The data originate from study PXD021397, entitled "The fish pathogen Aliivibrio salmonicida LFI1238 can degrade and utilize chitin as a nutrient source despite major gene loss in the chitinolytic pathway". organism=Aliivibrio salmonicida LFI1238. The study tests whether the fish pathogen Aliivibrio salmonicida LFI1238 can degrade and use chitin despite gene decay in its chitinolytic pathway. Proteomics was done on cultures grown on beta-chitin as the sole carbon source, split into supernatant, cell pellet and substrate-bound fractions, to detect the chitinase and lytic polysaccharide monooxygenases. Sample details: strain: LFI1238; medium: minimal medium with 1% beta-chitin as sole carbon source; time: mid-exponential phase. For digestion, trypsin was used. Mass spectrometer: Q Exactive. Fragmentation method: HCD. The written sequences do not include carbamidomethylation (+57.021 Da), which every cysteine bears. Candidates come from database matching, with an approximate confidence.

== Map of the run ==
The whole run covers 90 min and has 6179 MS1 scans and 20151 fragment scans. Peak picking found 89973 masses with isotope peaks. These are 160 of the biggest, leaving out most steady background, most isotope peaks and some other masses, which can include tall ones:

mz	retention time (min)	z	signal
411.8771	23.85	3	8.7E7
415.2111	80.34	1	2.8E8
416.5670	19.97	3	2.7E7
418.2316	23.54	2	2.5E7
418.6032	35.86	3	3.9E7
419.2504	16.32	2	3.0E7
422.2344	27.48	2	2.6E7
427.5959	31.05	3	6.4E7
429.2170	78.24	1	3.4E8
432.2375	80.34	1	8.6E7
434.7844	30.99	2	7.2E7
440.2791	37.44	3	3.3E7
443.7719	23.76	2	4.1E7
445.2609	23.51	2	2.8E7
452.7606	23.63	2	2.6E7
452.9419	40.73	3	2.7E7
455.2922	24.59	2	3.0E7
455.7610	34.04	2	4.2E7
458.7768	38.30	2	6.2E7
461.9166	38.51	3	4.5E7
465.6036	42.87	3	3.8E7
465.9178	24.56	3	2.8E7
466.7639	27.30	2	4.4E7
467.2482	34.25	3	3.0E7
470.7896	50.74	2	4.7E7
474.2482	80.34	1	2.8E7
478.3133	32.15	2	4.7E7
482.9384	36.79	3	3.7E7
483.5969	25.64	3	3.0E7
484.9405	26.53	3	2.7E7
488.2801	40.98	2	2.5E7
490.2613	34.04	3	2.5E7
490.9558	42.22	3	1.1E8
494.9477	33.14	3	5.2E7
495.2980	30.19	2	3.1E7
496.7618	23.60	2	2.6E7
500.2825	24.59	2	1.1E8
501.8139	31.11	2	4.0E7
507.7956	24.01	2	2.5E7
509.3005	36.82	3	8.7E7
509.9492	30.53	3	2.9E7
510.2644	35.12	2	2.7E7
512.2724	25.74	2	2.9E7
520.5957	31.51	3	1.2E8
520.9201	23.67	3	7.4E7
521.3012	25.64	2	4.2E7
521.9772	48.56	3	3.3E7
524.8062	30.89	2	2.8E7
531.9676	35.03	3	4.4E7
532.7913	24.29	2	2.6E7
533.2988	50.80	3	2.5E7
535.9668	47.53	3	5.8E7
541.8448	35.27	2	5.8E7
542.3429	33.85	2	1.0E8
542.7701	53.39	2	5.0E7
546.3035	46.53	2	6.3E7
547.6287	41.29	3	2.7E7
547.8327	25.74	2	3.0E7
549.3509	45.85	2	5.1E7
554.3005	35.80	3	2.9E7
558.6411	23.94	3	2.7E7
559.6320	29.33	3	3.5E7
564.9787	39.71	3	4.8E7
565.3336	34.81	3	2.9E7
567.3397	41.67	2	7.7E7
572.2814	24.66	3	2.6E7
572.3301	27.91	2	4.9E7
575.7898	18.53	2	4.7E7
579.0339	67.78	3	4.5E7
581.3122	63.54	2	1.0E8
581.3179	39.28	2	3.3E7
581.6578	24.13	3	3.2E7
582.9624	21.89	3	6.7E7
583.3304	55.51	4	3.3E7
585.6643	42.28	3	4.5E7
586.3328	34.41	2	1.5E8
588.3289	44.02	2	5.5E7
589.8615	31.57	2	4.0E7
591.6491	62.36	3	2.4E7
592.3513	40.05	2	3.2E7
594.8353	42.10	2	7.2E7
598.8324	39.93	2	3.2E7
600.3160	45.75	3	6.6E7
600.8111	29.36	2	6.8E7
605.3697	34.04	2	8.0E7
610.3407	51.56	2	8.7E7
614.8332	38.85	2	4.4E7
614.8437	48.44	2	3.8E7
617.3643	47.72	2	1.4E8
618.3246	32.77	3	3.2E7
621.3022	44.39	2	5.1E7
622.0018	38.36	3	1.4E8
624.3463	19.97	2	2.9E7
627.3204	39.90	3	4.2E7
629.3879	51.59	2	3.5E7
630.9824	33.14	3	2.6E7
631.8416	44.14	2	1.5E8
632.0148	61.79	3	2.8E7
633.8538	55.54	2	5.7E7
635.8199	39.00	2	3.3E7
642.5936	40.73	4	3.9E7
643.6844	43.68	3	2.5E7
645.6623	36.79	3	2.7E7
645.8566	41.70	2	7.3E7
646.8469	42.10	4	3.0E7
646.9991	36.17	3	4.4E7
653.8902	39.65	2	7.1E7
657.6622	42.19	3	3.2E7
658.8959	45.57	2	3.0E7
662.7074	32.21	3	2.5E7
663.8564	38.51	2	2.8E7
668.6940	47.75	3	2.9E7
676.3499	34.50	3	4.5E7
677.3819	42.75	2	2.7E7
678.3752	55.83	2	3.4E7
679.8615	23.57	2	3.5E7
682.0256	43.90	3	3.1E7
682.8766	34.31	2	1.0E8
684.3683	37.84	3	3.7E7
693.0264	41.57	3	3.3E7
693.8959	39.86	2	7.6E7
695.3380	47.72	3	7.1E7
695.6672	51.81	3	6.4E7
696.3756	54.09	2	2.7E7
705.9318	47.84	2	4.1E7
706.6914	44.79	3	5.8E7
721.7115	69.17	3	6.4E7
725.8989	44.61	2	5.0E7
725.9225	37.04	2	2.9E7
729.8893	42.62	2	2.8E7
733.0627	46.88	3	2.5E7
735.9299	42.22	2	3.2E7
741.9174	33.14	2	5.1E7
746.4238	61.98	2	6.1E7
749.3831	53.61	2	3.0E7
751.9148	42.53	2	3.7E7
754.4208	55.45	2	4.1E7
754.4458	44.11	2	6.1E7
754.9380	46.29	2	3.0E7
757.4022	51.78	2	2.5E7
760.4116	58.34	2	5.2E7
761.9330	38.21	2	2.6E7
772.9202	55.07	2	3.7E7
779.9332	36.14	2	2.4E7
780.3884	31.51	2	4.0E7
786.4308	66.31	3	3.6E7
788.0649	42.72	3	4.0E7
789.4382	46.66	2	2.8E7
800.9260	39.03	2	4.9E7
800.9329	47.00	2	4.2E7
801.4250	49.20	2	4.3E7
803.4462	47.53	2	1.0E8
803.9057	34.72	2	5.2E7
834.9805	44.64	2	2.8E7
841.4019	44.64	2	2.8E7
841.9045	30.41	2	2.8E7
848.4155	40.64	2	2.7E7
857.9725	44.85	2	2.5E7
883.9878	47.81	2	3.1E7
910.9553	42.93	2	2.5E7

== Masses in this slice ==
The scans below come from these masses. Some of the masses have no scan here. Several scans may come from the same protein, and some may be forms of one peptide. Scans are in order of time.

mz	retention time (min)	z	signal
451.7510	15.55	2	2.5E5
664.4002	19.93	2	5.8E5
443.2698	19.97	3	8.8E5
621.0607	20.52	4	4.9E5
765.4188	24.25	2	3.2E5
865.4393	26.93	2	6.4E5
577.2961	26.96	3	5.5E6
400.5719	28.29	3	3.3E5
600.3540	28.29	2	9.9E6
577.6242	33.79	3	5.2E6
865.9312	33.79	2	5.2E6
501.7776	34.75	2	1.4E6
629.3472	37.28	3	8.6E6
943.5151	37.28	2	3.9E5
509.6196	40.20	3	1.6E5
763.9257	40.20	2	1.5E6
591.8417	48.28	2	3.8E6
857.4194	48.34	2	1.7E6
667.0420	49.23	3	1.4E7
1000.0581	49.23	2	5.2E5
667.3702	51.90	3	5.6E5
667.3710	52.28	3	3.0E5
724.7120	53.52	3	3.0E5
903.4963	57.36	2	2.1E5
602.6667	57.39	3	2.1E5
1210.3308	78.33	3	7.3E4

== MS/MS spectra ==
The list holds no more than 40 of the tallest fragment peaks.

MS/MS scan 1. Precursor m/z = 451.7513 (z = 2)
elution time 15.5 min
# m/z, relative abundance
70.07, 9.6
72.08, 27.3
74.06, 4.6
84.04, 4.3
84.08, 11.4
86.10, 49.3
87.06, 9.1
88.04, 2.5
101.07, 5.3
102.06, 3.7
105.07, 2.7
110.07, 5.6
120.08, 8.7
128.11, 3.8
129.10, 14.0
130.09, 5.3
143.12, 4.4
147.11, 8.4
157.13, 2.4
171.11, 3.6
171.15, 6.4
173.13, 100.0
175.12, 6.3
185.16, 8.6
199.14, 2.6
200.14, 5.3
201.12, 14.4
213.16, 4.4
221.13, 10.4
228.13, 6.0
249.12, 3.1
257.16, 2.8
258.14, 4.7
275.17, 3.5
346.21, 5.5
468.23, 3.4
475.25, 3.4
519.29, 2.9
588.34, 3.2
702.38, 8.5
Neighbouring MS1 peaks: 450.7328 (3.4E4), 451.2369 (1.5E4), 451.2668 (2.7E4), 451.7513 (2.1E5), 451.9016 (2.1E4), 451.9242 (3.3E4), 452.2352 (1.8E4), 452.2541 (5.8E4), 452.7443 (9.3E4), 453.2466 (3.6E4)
Peak identities: imm E-18 (84.04); imm K-17 (84.08); imm L/I (86.10); imm N (87.06); imm Q (101.07); imm E (102.06); y1-18 (129.10); y1-17 (130.09); y1 (147.11); a2 (173.13); internal IN-28 (200.14); b2 (201.12); internal IN (228.13); y2-18 (257.16); y2-17 (258.14); y2 (275.17); y3 (346.21); y4 (475.25); y5 (588.34); y6 (702.38)
Assignment: SINLEAQK (99%)
From: ATP synthase subunit b (atpF, B6EHU1)

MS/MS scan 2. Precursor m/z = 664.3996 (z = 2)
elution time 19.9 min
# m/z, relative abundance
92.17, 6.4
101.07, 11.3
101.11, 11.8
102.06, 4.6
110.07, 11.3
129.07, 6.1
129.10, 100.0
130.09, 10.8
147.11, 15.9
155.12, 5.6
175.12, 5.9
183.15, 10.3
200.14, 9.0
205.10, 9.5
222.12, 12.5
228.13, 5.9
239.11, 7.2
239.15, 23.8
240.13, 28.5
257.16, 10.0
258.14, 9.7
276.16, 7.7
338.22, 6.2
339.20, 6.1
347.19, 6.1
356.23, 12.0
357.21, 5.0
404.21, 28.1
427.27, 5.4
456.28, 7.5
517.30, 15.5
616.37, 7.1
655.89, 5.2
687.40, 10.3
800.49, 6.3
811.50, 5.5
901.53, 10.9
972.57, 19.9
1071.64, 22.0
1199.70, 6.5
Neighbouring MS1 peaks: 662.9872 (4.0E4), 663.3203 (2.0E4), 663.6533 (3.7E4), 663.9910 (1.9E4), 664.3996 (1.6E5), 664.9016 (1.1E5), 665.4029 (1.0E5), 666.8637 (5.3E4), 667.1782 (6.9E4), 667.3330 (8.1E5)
Peak identities: imm Q (101.07); a1 (101.11); imm E (102.06); internal GA (129.07); y1-18 (129.10); y1-17 (130.09); y1 (147.11); internal QV-28 (200.14); internal QV (228.13); b2-18 (239.15); b2-17 (240.13); b2 (257.16); y2-18 (258.14); y2 (276.16); b3-18 (338.22); b3-17 (339.20); y3 (347.19); b3 (356.23); internal ATLA (357.21); y4 (404.21); b4 (427.27); y5 (517.30); y6 (616.37); prec-17^2+ (655.89); y7 (687.40); y8 (800.49); b8 (811.50); y9 (901.53); y10 (972.57); y11 (1071.64); y12 (1199.70)
Assignment: KQVATLAVIGAEK (99%)
From: ATP synthase subunit b (atpF, B6EHU1)

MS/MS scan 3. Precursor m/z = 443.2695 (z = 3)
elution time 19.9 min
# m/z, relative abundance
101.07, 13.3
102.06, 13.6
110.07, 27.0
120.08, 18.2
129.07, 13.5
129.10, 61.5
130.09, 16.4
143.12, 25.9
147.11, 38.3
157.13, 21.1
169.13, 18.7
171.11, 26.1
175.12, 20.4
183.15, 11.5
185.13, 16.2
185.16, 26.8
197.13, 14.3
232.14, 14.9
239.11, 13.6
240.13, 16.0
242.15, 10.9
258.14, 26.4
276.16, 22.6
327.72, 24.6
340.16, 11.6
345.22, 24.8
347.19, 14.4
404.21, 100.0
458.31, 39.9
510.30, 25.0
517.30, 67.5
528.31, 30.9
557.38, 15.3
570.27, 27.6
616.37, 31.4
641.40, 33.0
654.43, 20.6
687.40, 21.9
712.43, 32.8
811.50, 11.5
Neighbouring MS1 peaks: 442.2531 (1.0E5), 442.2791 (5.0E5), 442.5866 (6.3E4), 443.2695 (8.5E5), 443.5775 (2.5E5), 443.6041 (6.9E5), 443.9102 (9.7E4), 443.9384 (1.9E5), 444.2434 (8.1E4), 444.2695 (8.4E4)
Same neutral mass as scan 2, at another charge and at about the same time. Shared peaks include scan 2's b8, y1, y2, y3, y4, y5, y6 and y7.
Peak identities: imm Q (101.07); imm E (102.06); b2-18^2+ (120.08); internal GA (129.07); y1-18 (129.10); y1-17 (130.09); internal VA-28 (143.12); y1 (147.11); internal LA-28 (157.13); internal VA (171.11); internal LA (185.13); b2-17 (240.13); internal IGA (242.15); y2-18 (258.14); y2 (276.16); y3 (347.19); y4 (404.21); b5-18 (510.30); y5 (517.30); b5 (528.31); y6 (616.37); b6 (641.40); y7 (687.40); b7 (712.43); b8 (811.50)
Assignment: KQVATLAVIGAEK (99%)
From: ATP synthase subunit b (atpF, B6EHU1)

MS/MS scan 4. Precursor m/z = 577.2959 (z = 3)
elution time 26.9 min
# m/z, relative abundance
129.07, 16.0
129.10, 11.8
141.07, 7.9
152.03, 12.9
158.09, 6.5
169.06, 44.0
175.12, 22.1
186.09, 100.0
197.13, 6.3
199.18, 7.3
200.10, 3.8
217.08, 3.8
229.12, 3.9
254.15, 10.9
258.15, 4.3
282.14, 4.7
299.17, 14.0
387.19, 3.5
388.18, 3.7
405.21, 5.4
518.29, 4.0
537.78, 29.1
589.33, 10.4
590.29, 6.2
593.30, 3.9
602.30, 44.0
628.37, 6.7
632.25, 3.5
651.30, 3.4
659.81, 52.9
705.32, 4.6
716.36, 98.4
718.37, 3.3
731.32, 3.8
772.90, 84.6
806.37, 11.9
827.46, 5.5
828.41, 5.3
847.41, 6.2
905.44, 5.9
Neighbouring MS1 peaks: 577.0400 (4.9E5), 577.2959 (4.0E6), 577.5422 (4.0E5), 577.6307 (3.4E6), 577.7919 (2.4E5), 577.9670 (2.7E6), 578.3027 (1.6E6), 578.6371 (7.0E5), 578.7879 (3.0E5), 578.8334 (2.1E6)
Peak identities: a2 (158.09); b2-17 (169.06); y1 (175.12); b2 (186.09); internal LD (229.12); b3-17 (282.14); b3 (299.17); y3-17 (388.18); y3 (405.21); y4 (518.29); y9^2+ (537.78); y5 (589.33); y10-18^2+ (593.30); y10^2+ (602.30); y11-17^2+ (651.30); y11^2+ (659.81); y12^2+ (716.36); y6 (718.37); y13^2+ (772.90); y14-17^2+ (828.41); y7 (847.41)
Assignment: GQILDEAREEALTER (99%)
From: ATP synthase subunit b (atpF, B6EHU1)

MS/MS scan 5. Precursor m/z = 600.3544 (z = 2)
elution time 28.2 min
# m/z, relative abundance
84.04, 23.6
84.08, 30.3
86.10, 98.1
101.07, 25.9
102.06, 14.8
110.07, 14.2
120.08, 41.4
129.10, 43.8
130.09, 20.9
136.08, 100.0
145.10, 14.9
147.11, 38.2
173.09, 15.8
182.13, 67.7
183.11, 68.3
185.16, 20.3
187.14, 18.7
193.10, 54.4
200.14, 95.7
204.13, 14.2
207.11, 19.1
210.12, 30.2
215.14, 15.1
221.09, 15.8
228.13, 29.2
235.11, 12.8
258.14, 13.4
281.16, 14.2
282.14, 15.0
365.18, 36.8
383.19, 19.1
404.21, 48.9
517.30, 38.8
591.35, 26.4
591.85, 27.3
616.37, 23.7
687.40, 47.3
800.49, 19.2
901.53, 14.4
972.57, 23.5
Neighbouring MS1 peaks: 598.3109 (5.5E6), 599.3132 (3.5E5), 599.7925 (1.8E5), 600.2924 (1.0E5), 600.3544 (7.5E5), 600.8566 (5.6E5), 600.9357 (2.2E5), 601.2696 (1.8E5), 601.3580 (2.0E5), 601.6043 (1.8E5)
Against scan 2, this peptide measures about 128.09 Da lighter. Shared peaks include scan 2's y1, y4, y5, y6, y7, y8, y9 and y10. Shifted by that mass: scan 2's b3 to 228.13 (b2 here).
Peak identities: imm E-18 (84.04); imm K-17 (84.08); imm L/I (86.10); a1 (101.07); imm E (102.06); y1-18 (129.10); y1-17 (130.09); internal AT-28 (145.10); y1 (147.11); internal AT (173.09); internal TL-28 (187.14); a2 (200.14); b2-18 (210.12); internal TL (215.14); b2 (228.13); y2-18 (258.14); b3-18 (281.16); b3-17 (282.14); b4-17 (383.19); y4 (404.21); y5 (517.30); prec-18^2+ (591.35); prec-18^2+ isotope (591.85); y6 (616.37); y7 (687.40); y8 (800.49); y9 (901.53); y10 (972.57)
Assignment: QVATLAVIGAEK (99%)
From: ATP synthase subunit b (atpF, B6EHU1)

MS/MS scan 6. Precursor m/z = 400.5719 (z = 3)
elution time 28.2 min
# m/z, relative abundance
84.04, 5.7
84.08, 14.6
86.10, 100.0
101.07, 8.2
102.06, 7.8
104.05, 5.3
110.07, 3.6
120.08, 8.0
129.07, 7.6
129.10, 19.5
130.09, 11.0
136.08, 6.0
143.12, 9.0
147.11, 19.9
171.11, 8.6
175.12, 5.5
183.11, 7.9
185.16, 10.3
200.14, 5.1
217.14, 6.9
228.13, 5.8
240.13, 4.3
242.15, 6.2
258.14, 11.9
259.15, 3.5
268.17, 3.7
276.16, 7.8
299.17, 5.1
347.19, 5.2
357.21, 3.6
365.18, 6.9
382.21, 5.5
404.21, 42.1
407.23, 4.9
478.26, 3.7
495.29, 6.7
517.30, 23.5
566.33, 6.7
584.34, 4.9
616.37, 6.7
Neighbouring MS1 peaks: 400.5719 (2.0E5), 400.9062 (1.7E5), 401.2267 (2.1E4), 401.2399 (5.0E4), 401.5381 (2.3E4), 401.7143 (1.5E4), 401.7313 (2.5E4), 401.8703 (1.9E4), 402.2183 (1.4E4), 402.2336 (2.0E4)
Same neutral mass as scan 5, at another charge and at about the same time. The peaks in common include that scan's b2, y1, y4, y5 and y6.
Peak identities: imm E-18 (84.04); imm K-17 (84.08); imm L/I (86.10); a1 (101.07); imm E (102.06); internal GA (129.07); y1-18 (129.10); y1-17 (130.09); internal VA-28 (143.12); y1 (147.11); internal VA (171.11); a2 (200.14); b2 (228.13); internal IGA (242.15); y2-18 (258.14); y5^2+ (259.15); y2 (276.16); b3 (299.17); y3 (347.19); internal ATLA (357.21); b4-18 (382.21); y4 (404.21); b5-18 (495.29); y5 (517.30); b6-18 (566.33); b6 (584.34); y6 (616.37)
Assignment: QVATLAVIGAEK (99%)
From: ATP synthase subunit b (atpF, B6EHU1)

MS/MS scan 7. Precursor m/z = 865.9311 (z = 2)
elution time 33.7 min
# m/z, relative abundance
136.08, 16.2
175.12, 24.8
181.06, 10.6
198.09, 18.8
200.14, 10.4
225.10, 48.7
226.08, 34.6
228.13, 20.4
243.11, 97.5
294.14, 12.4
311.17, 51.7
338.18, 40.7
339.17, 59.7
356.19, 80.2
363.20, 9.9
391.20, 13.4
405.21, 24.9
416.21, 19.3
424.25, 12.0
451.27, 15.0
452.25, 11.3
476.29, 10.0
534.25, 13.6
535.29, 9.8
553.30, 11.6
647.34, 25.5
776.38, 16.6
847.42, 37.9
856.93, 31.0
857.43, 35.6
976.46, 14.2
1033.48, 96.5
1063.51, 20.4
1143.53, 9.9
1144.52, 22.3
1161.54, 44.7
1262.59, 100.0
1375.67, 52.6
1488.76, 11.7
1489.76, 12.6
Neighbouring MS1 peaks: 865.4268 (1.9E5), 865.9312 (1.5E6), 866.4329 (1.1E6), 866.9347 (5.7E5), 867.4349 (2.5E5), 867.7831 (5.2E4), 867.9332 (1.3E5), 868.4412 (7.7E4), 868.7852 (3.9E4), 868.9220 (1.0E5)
Peak identities: y1 (175.12); internal NI-28 (200.14); b2-18 (225.10); b2-17 (226.08); internal NI (228.13); b2 (243.11); b3-18 (338.18); b3-17 (339.17); b3 (356.19); y3 (405.21); b4-18 (451.27); b4-17 (452.25); y4 (534.25); b5-17 (553.30); y5 (647.34); y6 (776.38); y7 (847.42); prec-18^2+ (856.93); prec-18^2+ isotope (857.43); y8 (976.46); y9 (1033.48); y10-18 (1143.53); y10-17 (1144.52); y10 (1161.54); y11 (1262.59); y12 (1375.67); y13 (1488.76); y13 isotope (1489.76)
Assignment: QNILTQGEAELETER (99%)
From: ATP synthase subunit b (atpF, B6EHU1)

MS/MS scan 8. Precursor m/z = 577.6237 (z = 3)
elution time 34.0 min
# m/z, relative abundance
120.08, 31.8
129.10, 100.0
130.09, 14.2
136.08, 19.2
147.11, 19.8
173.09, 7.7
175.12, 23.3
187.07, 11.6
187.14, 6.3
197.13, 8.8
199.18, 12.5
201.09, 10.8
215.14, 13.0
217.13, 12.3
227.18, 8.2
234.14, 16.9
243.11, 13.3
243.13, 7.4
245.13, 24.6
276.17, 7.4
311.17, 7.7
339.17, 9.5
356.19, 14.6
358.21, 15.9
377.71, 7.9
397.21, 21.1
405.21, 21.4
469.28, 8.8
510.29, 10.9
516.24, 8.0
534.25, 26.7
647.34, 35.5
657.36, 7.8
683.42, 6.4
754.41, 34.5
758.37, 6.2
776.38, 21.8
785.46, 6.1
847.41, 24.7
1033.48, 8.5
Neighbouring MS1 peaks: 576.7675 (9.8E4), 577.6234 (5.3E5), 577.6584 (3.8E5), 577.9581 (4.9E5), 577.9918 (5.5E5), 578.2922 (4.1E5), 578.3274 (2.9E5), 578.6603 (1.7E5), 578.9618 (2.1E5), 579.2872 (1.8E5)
The same neutral mass as scan 7, in a different charge state and at about the same time. Recurring here: that scan's b3, y1, y3, y4, y5, y6, y7 and y9.
Peak identities: y1 (175.12); b2 (243.11); b3-17 (339.17); b3 (356.19); y3 (405.21); b4 (469.28); y4-18 (516.24); y4 (534.25); y5 (647.34); y6-18 (758.37); y6 (776.38); y7 (847.41); y9 (1033.48)
Assignment: QNILTQGEAELETER (99%)
From: ATP synthase subunit b (atpF, B6EHU1)
Likely co-fragmented peptide: KM[+15.9949]ALELFKPFIYSK (3+, m/z 577.66): y1 (147.11); y2 (234.14); y3 (397.21); y4 (510.29); y5 (657.36); y6 (754.41)

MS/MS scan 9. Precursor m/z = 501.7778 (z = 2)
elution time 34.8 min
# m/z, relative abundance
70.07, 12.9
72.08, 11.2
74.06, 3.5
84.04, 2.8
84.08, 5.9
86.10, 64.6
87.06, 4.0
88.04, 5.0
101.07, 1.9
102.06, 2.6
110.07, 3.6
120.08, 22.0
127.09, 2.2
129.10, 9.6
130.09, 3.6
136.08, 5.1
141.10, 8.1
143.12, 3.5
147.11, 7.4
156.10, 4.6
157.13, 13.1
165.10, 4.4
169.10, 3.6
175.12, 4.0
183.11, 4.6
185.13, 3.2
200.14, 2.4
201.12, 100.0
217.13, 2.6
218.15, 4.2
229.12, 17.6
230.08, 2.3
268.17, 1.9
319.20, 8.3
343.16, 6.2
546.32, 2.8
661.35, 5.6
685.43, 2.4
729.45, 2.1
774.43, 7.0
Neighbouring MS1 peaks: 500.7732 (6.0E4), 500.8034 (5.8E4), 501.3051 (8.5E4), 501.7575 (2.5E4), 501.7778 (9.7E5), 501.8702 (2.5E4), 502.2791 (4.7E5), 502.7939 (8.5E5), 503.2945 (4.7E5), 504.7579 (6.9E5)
Peak identities: imm T (74.06); imm K-17 (84.08); imm L/I (86.10); imm N (87.06); a1 (88.04); y1-18 (129.10); y1-17 (130.09); y1 (147.11); y2-18 (200.14); a2 (201.12); y2 (218.15); b2 (229.12); internal DN (230.08); y3 (319.20); internal LDN (343.16); y5 (546.32); y6 (661.35); y7 (774.43)
Assignment: DILDNITAK (99%)
From: ATP synthase subunit b (atpF, B6EHU1)

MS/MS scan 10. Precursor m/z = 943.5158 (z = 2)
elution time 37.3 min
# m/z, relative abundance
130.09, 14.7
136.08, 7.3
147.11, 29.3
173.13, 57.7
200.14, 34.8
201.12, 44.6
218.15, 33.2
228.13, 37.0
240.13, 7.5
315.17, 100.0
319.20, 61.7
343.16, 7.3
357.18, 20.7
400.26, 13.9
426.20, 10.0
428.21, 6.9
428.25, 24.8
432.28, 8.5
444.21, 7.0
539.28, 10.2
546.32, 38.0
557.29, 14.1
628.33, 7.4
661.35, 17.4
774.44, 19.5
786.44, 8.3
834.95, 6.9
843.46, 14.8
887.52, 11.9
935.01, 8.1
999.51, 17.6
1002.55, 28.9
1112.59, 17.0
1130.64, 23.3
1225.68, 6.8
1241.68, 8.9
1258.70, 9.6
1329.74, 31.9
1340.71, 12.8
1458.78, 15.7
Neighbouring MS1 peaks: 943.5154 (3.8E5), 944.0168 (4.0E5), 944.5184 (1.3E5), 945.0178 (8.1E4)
Relative to scan 9, this peptide measures about 883.48 Da heavier. The peaks in common include scan 9's y1, y2, y3, y5, y6 and y7. Moved by the same mass: that scan's b2 to 1112.59 (b10 here).
Peak identities: y1-17 (130.09); y1 (147.11); a2 (173.13); y2-18 (200.14); b2 (201.12); y2 (218.15); internal IN (228.13); b3 (315.17); y3 (319.20); internal LDN (343.16); internal NLE (357.18); a4 (400.26); internal NLEA (428.21); b4 (428.25); y4 (432.28); internal DNIT (444.21); b5-18 (539.28); y5 (546.32); b5 (557.29); b6 (628.33); y6 (661.35); y7 (774.44); y14^2+ (786.44); b15^2+ (834.95); y15^2+ (843.46); y8 (887.52); prec-17^2+ (935.01); b9 (999.51); y9 (1002.55); b10 (1112.59); y10 (1130.64); b11 (1225.68); y11-17 (1241.68); y11 (1258.70); y12 (1329.74); b12 (1340.71); y13 (1458.78)
Assignment: SINLEAQKDILDNITAK (99%)
From: ATP synthase subunit b (atpF, B6EHU1)

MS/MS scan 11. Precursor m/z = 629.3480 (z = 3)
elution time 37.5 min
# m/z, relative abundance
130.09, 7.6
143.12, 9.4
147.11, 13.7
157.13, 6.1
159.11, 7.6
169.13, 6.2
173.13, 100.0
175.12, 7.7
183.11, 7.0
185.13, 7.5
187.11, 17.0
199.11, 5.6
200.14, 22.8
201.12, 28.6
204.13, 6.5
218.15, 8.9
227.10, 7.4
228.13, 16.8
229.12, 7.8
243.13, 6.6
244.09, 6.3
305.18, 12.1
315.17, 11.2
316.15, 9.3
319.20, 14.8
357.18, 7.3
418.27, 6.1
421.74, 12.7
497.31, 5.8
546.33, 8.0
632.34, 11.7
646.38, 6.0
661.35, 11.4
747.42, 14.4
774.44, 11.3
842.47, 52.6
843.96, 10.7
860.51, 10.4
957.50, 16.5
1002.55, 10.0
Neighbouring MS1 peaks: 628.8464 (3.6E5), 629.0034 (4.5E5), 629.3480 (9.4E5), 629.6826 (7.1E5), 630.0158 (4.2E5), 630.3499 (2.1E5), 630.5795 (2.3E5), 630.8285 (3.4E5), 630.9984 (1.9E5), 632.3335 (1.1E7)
Same neutral mass as scan 10, in a different charge state and at about the same time. The peaks in common include scan 10's b3, y1, y2, y3, y5, y6, y7 and y9.
Peak identities: y1-17 (130.09); y1 (147.11); a2 (173.13); b2-18 (183.11); y2-18 (200.14); b2 (201.12); y2 (218.15); internal IN (228.13); internal DI (229.12); internal LE (243.13); b3 (315.17); y3 (319.20); internal NLE (357.18); y5 (546.33); y6 (661.35); y7 (774.44); y9 (1002.55)
Assignment: SINLEAQKDILDNITAK (99%)
From: ATP synthase subunit b (atpF, B6EHU1)

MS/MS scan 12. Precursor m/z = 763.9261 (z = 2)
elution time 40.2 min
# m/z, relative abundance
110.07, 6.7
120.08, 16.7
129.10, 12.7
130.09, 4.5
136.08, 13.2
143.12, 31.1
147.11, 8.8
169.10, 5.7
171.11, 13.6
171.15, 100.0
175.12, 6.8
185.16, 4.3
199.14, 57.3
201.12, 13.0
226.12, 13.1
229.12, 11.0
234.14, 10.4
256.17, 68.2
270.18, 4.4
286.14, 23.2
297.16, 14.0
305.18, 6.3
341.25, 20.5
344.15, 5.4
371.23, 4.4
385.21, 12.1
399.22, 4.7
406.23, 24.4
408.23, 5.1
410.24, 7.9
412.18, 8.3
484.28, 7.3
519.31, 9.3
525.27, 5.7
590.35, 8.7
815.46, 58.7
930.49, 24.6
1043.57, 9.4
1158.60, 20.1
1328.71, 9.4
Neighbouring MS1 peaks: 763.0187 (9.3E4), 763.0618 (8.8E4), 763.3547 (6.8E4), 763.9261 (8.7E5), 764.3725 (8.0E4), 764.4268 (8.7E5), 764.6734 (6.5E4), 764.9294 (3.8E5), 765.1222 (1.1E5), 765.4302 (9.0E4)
Peak identities: y1-18 (129.10); y1-17 (130.09); internal GI-28 (143.12); y1 (147.11); internal GI (171.11); a2 (171.15); b2 (199.14); internal ID-28 (201.12); internal PQ (226.12); internal ID (229.12); y2 (234.14); b3 (256.17); internal VGI (270.18); internal GID (286.14); internal PQA (297.16); y3 (305.18); internal DID (344.15); internal VGID (385.21); internal GIDI (399.22); y4 (406.23); y8^2+ (408.23); internal PQAI (410.24); internal DPQA (412.18); b5 (484.28); y5 (519.31); y6 (590.35); y8 (815.46); y9 (930.49); y10 (1043.57); y11 (1158.60); y13 (1328.71)
Assignment: VVGIDIDPQAITASK (99%)
From: Ribosomal protein L11 methyltransferase (prmA, B6ENA3)

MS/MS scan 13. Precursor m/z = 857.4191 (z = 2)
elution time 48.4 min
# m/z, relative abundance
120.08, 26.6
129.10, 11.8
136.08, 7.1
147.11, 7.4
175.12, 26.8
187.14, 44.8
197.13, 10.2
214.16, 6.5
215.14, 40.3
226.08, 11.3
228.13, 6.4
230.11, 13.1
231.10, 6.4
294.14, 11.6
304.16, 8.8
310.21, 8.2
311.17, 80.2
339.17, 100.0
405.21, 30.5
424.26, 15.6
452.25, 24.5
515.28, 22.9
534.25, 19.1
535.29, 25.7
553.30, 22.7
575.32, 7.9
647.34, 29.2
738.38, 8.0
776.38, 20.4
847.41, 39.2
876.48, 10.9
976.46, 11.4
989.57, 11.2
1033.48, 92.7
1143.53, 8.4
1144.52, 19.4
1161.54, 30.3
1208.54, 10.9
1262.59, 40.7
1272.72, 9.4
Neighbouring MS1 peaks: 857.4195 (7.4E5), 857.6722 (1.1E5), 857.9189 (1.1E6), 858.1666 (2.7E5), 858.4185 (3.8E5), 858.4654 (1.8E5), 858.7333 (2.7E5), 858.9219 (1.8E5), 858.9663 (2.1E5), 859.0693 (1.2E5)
Compared with scan 7, this peptide measures about 17.02 Da lighter. Recurring here: scan 7's y4, y5, y6, y7, y8, y9, y10 and y11. Shifted by that mass: that scan's b2 to 226.08, b3 to 339.17.
Peak identities: y1 (175.12); internal LT-28 (187.14); internal LT-18 (197.13); internal LT (215.14); b2 (226.08); internal NI (228.13); internal TQ (230.11); internal ET (231.10); y2 (304.16); a3 (311.17); b3 (339.17); y3 (405.21); a4 (424.26); b4 (452.25); y4 (534.25); b5-18 (535.29); b5 (553.30); y5 (647.34); b7 (738.38); y6 (776.38); y7 (847.41); y8 (976.46); y9 (1033.48); y10-18 (1143.53); y10-17 (1144.52); y10 (1161.54); y11 (1262.59)
Assignment: [-17.0265]-QNILTQGEAELETER (99%)
From: ATP synthase subunit b (atpF, B6EHU1)

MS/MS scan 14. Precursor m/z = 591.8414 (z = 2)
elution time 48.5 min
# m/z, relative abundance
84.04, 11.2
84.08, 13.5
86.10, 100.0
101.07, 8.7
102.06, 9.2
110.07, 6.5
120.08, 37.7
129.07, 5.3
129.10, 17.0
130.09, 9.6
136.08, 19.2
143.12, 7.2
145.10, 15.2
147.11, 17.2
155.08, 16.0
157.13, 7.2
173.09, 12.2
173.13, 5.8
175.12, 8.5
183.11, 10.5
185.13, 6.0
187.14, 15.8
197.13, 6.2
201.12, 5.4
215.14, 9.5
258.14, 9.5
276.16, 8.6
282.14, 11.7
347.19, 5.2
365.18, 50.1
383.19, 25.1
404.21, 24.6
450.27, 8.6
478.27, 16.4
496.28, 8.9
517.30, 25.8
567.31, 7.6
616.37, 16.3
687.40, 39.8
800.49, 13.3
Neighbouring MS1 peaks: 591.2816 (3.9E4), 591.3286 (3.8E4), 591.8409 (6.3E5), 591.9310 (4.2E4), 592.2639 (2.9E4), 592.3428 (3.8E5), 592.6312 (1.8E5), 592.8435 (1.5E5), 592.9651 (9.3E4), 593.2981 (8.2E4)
Compared with scan 6, the neutral mass is about 17.03 Da lighter. The peaks in common include scan 6's y1, y2, y3, y4, y5 and y6. Moved by the same mass: scan 6's b3 to 282.14, b6 to 567.31.
Peak identities: a1 (84.04); imm K-17 (84.08); imm L/I (86.10); imm Q (101.07); imm E (102.06); internal GA (129.07); y1-18 (129.10); y1-17 (130.09); internal AT-28 (145.10); y1 (147.11); internal AT-18 (155.08); internal LA-28 (157.13); internal AT (173.09); a2 (183.11); internal LA (185.13); internal TL-28 (187.14); internal TL-18 (197.13); internal TL (215.14); y2-18 (258.14); y2 (276.16); b3 (282.14); y3 (347.19); b4-18 (365.18); b4 (383.19); y4 (404.21); b5-18 (478.27); b5 (496.28); y5 (517.30); b6 (567.31); y6 (616.37); y7 (687.40); y8 (800.49)
Assignment: [-17.0265]-QVATLAVIGAEK (99%)
From: ATP synthase subunit b (atpF, B6EHU1)

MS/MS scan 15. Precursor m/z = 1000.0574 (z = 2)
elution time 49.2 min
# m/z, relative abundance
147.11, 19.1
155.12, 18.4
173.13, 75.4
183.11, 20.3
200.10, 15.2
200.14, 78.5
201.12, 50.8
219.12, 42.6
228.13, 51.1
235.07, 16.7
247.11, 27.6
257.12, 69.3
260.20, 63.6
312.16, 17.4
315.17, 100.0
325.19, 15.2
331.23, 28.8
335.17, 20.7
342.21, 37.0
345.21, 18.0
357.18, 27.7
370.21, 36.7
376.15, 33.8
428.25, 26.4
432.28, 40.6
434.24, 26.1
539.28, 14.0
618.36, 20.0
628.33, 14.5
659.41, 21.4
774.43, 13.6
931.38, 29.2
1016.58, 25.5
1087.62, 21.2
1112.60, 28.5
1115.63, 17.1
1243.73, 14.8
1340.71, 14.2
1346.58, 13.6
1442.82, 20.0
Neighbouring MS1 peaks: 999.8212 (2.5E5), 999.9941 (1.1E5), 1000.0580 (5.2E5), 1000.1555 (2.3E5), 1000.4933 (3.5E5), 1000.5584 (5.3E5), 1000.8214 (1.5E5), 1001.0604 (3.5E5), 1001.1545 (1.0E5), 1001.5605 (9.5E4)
Against scan 11, this peptide measures about 113.08 Da heavier. Shared peaks include that scan's b2 and b3. Shifted by that mass: that scan's y1 to 260.20 (y2 here), y2 to 331.23 (y3 here), y3 to 432.28 (y4 here), y5 to 659.41 (y6 here), y6 to 774.43 (y7 here).
Peak identities: a2 (173.13); b2-18 (183.11); internal AQ (200.10); internal AK (200.14); b2 (201.12); internal IN (228.13); y2 (260.20); b3 (315.17); y3 (331.23); internal NLE (357.18); b4 (428.25); y4 (432.28); b5-18 (539.28); b6 (628.33); y6 (659.41); y7 (774.43); b10 (1112.60); y10 (1115.63); y11 (1243.73); b12 (1340.71); y13 (1442.82)
Assignment: SINLEAQKDILDNITAKL (99%)
From: ATP synthase subunit b (atpF, B6EHU1)

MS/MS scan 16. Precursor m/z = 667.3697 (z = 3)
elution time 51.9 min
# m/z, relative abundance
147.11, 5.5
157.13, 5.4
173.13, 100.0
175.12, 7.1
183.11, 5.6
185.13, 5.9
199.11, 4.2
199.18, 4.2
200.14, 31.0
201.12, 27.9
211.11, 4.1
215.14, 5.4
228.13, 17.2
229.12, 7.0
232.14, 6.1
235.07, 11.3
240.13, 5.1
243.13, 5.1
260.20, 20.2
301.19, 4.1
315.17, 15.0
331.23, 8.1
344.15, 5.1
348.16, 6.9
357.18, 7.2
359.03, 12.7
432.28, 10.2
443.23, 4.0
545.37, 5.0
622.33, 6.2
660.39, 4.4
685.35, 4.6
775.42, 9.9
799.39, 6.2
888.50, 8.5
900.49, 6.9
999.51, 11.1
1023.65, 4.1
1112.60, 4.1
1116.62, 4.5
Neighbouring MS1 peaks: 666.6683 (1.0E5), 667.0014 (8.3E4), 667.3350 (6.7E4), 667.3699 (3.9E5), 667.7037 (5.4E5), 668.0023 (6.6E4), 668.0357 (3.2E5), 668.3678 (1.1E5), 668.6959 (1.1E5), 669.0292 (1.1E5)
Against scan 15, the neutral mass is about 0.99 Da heavier. Recurring here: scan 15's b2, b3, b10, y2, y3 and y4. Moved by the same mass: that scan's y6 to 660.39, y7 to 775.42, y10 to 1116.62.
Peak identities: a2 (173.13); b2-18 (183.11); internal AK (200.14); b2 (201.12); internal IT (215.14); internal IN (228.13); internal DI (229.12); internal LE (243.13); y2 (260.20); internal TAK (301.19); b3 (315.17); y3 (331.23); internal LDN[+0.9840] (344.15); internal NLE (357.18); y4 (432.28); internal AQKD (443.23); y5 (545.37); y6 (660.39); y7 (775.42); y8 (888.50); y16^2+ (900.49); b9 (999.51); b10 (1112.60); y10 (1116.62)
Assignment: SINLEAQKDILDN[+0.9840]ITAKL (99%)
From: ATP synthase subunit b (atpF, B6EHU1)

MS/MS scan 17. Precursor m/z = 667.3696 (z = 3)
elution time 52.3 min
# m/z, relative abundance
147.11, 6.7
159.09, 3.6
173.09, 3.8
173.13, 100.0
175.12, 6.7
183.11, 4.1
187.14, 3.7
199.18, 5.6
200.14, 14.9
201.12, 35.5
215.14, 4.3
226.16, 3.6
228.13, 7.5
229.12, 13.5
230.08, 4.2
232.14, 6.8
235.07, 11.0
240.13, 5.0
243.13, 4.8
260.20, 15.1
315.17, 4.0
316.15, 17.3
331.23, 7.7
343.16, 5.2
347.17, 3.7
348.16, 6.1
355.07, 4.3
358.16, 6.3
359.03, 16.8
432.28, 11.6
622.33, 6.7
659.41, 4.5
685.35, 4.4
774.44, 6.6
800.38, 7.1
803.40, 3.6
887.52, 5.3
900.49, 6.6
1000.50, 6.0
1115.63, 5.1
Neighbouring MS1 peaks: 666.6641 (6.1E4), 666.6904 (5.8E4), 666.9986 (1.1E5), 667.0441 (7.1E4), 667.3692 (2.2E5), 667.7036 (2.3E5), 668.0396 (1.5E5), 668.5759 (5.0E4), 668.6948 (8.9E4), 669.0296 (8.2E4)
The same precursor as scan 16 and at about the same time. A modification may sit on another residue here, which would move the fragments between the two sites. The peaks in common include that scan's b2, y2, y3, y4 and y16^2+.
Peak identities: internal TA (173.09); a2 (173.13); b2-18 (183.11); internal IT-28 (187.14); internal AK (200.14); b2 (201.12); internal IT (215.14); internal NI (228.13); internal IN[+0.9840] (229.12); internal DN (230.08); internal LE (243.13); y2 (260.20); b3 (316.15); y3 (331.23); internal LDN (343.16); internal N[+0.9840]LE (358.16); y4 (432.28); y6 (659.41); y7 (774.44); y8 (887.52); y16^2+ (900.49); b9 (1000.50); y10 (1115.63)
Assignment: SIN[+0.9840]LEAQKDILDNITAKL (90%); alternatively SINLEAQ[+0.9840]KDILDNITAKL (10%)
The peaks do not settle the modification site.
From: ATP synthase subunit b (atpF, B6EHU1)

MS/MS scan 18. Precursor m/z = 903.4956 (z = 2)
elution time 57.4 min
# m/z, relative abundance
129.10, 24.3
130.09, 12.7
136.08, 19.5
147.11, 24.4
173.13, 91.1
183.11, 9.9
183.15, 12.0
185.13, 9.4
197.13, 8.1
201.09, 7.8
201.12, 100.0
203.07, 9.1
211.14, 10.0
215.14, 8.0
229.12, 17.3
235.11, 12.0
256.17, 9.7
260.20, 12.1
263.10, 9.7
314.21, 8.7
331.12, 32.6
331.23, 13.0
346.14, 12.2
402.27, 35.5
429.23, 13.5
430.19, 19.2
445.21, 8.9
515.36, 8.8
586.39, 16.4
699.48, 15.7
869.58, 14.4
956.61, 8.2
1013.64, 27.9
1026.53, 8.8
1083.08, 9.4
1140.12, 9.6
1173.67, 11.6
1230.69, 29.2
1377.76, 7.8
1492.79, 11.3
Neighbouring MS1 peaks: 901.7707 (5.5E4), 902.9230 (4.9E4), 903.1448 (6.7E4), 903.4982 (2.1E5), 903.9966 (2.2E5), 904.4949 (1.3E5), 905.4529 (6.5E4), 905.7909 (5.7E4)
Peak identities: y1-18 (129.10); y1-17 (130.09); y1 (147.11); a2 (173.13); b2-18 (183.11); internal LA (185.13); b2 (201.12); internal ID (229.12); internal DF-28 (235.11); internal AIA (256.17); y2 (260.20); internal DF (263.10); b3 (314.21); y3 (331.23); y4 (402.27); b4 (429.23); y5 (515.36); y6 (586.39); y7 (699.48); y9 (869.58); y10 (956.61); y11 (1013.64); y12 (1173.67); y13 (1230.69); y14 (1377.76); y15 (1492.79)
Assignment: TVIDFGCGSGILAIAAIK (99%)
From: Ribosomal protein L11 methyltransferase (prmA, B6ENA3)

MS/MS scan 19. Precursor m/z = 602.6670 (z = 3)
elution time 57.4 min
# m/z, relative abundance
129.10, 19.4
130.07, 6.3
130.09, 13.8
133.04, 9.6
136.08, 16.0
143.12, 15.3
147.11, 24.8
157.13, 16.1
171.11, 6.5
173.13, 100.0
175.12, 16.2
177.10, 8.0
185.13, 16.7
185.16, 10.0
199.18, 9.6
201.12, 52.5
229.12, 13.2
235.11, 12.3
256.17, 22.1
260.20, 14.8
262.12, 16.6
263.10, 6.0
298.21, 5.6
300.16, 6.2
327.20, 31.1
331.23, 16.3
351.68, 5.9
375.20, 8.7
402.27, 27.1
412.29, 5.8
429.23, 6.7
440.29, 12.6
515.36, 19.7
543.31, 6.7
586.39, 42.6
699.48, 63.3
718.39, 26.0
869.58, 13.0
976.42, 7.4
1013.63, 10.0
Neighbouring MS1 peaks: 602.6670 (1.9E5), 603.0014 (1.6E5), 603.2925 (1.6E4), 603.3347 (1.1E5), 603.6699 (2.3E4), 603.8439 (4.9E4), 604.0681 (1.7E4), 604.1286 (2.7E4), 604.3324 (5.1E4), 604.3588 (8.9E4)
Same neutral mass as scan 18, in a different charge state and at about the same time. Recurring here: that scan's y2, y3, y4, y5, y6, y7, y9 and y11.
Peak identities: y1-18 (129.10); y1-17 (130.09); imm C(cam) (133.04); internal GI-28 (143.12); y1 (147.11); internal LA-28 (157.13); internal GI (171.11); a2 (173.13); internal LA (185.13); b2 (201.12); internal ID (229.12); internal DF-28 (235.11); internal AIA (256.17); y2 (260.20); internal DF (263.10); internal ILA (298.21); internal AIAA (327.20); y3 (331.23); y4 (402.27); b4 (429.23); y5 (515.36); y6 (586.39); y7 (699.48); y9 (869.58); b10-18 (976.42); y11 (1013.63)
Assignment: TVIDFGCGSGILAIAAIK (99%)
From: Ribosomal protein L11 methyltransferase (prmA, B6ENA3)

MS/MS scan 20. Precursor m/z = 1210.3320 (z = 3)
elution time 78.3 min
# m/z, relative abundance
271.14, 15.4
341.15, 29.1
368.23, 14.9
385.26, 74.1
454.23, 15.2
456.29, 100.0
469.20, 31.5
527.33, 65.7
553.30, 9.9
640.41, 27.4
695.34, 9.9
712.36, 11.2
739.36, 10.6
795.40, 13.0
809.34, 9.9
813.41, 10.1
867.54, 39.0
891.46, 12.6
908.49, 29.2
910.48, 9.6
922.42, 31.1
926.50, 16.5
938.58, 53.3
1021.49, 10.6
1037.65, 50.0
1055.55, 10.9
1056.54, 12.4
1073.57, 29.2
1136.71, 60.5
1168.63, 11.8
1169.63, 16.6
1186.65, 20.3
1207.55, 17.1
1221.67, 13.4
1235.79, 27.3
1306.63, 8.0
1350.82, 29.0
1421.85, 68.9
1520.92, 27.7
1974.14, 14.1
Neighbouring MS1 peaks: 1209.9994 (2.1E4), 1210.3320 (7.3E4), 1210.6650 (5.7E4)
Peak identities: b3 (271.14); internal PQD (341.15); y3-17 (368.23); y3 (385.26); internal LPQD (454.23); y4 (456.29); internal PQDQ (469.20); y5 (527.33); internal PENLV (553.30); y6 (640.41); b7-17 (695.34); b7 (712.36); b8-18 (795.40); b8 (813.41); y8 (867.54); b9-18 (908.49); b9 (926.50); y9 (938.58); y10 (1037.65); b10-18 (1055.55); b10-17 (1056.54); b10 (1073.57); y11 (1136.71); b11-18 (1168.63); b11-17 (1169.63); b11 (1186.65); y23^2+ (1221.67); y12 (1235.79); y13 (1350.82); y14 (1421.85); y15 (1520.92); y19 (1974.14)
Assignment: NGVAEQLTLFLPQDQPENLVADVVVANILAAPLR via the M+1 peak (99%)
From: Ribosomal protein L11 methyltransferase (prmA, B6ENA3)

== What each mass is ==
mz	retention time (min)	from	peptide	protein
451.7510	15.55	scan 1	SINLEAQK	atpF
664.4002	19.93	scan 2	KQVATLAVIGAEK	atpF
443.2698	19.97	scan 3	KQVATLAVIGAEK	atpF
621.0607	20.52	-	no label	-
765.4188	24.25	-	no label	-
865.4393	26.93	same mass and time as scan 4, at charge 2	GQILDEAREEALTER	atpF
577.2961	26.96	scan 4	GQILDEAREEALTER	atpF
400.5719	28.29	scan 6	QVATLAVIGAEK	atpF
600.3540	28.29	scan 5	QVATLAVIGAEK	atpF
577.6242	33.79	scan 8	QNILTQGEAELETER	atpF
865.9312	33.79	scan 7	QNILTQGEAELETER	atpF
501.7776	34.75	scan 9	DILDNITAK	atpF
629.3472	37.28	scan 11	SINLEAQKDILDNITAK	atpF
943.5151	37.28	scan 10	SINLEAQKDILDNITAK	atpF
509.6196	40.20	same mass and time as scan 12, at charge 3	VVGIDIDPQAITASK	prmA
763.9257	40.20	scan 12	VVGIDIDPQAITASK	prmA
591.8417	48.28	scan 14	[-17.0265]-QVATLAVIGAEK	atpF
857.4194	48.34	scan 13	[-17.0265]-QNILTQGEAELETER	atpF
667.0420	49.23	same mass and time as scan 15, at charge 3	SINLEAQKDILDNITAKL	atpF
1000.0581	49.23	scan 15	SINLEAQKDILDNITAKL	atpF
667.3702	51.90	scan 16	SINLEAQKDILDN[+0.9840]ITAKL	atpF
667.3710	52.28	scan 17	SIN[+0.9840]LEAQKDILDNITAKL (site uncertain)	atpF
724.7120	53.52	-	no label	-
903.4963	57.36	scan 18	TVIDFGCGSGILAIAAIK	prmA
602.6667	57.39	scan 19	TVIDFGCGSGILAIAAIK	prmA
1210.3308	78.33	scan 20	NGVAEQLTLFLPQDQPENLVADVVVANILAAPLR via the M+1 peak	prmA

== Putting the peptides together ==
- Scans 1, 2, 3, 4, 5, 6, 7, 8, 9, 10, 11, 13, 14, 15, 16 and 17: 8 peptides of ATP synthase subunit b (atpF, B6EHU1). These scans cover residues 84-113, 122-134 and 139-156 of its 156 residues.
- Scans 12, 18, 19 and 20: 3 peptides of Ribosomal protein L11 methyltransferase (prmA, B6ENA3). These scans cover residues 162-179, 185-199 and 205-238 of its 294 residues.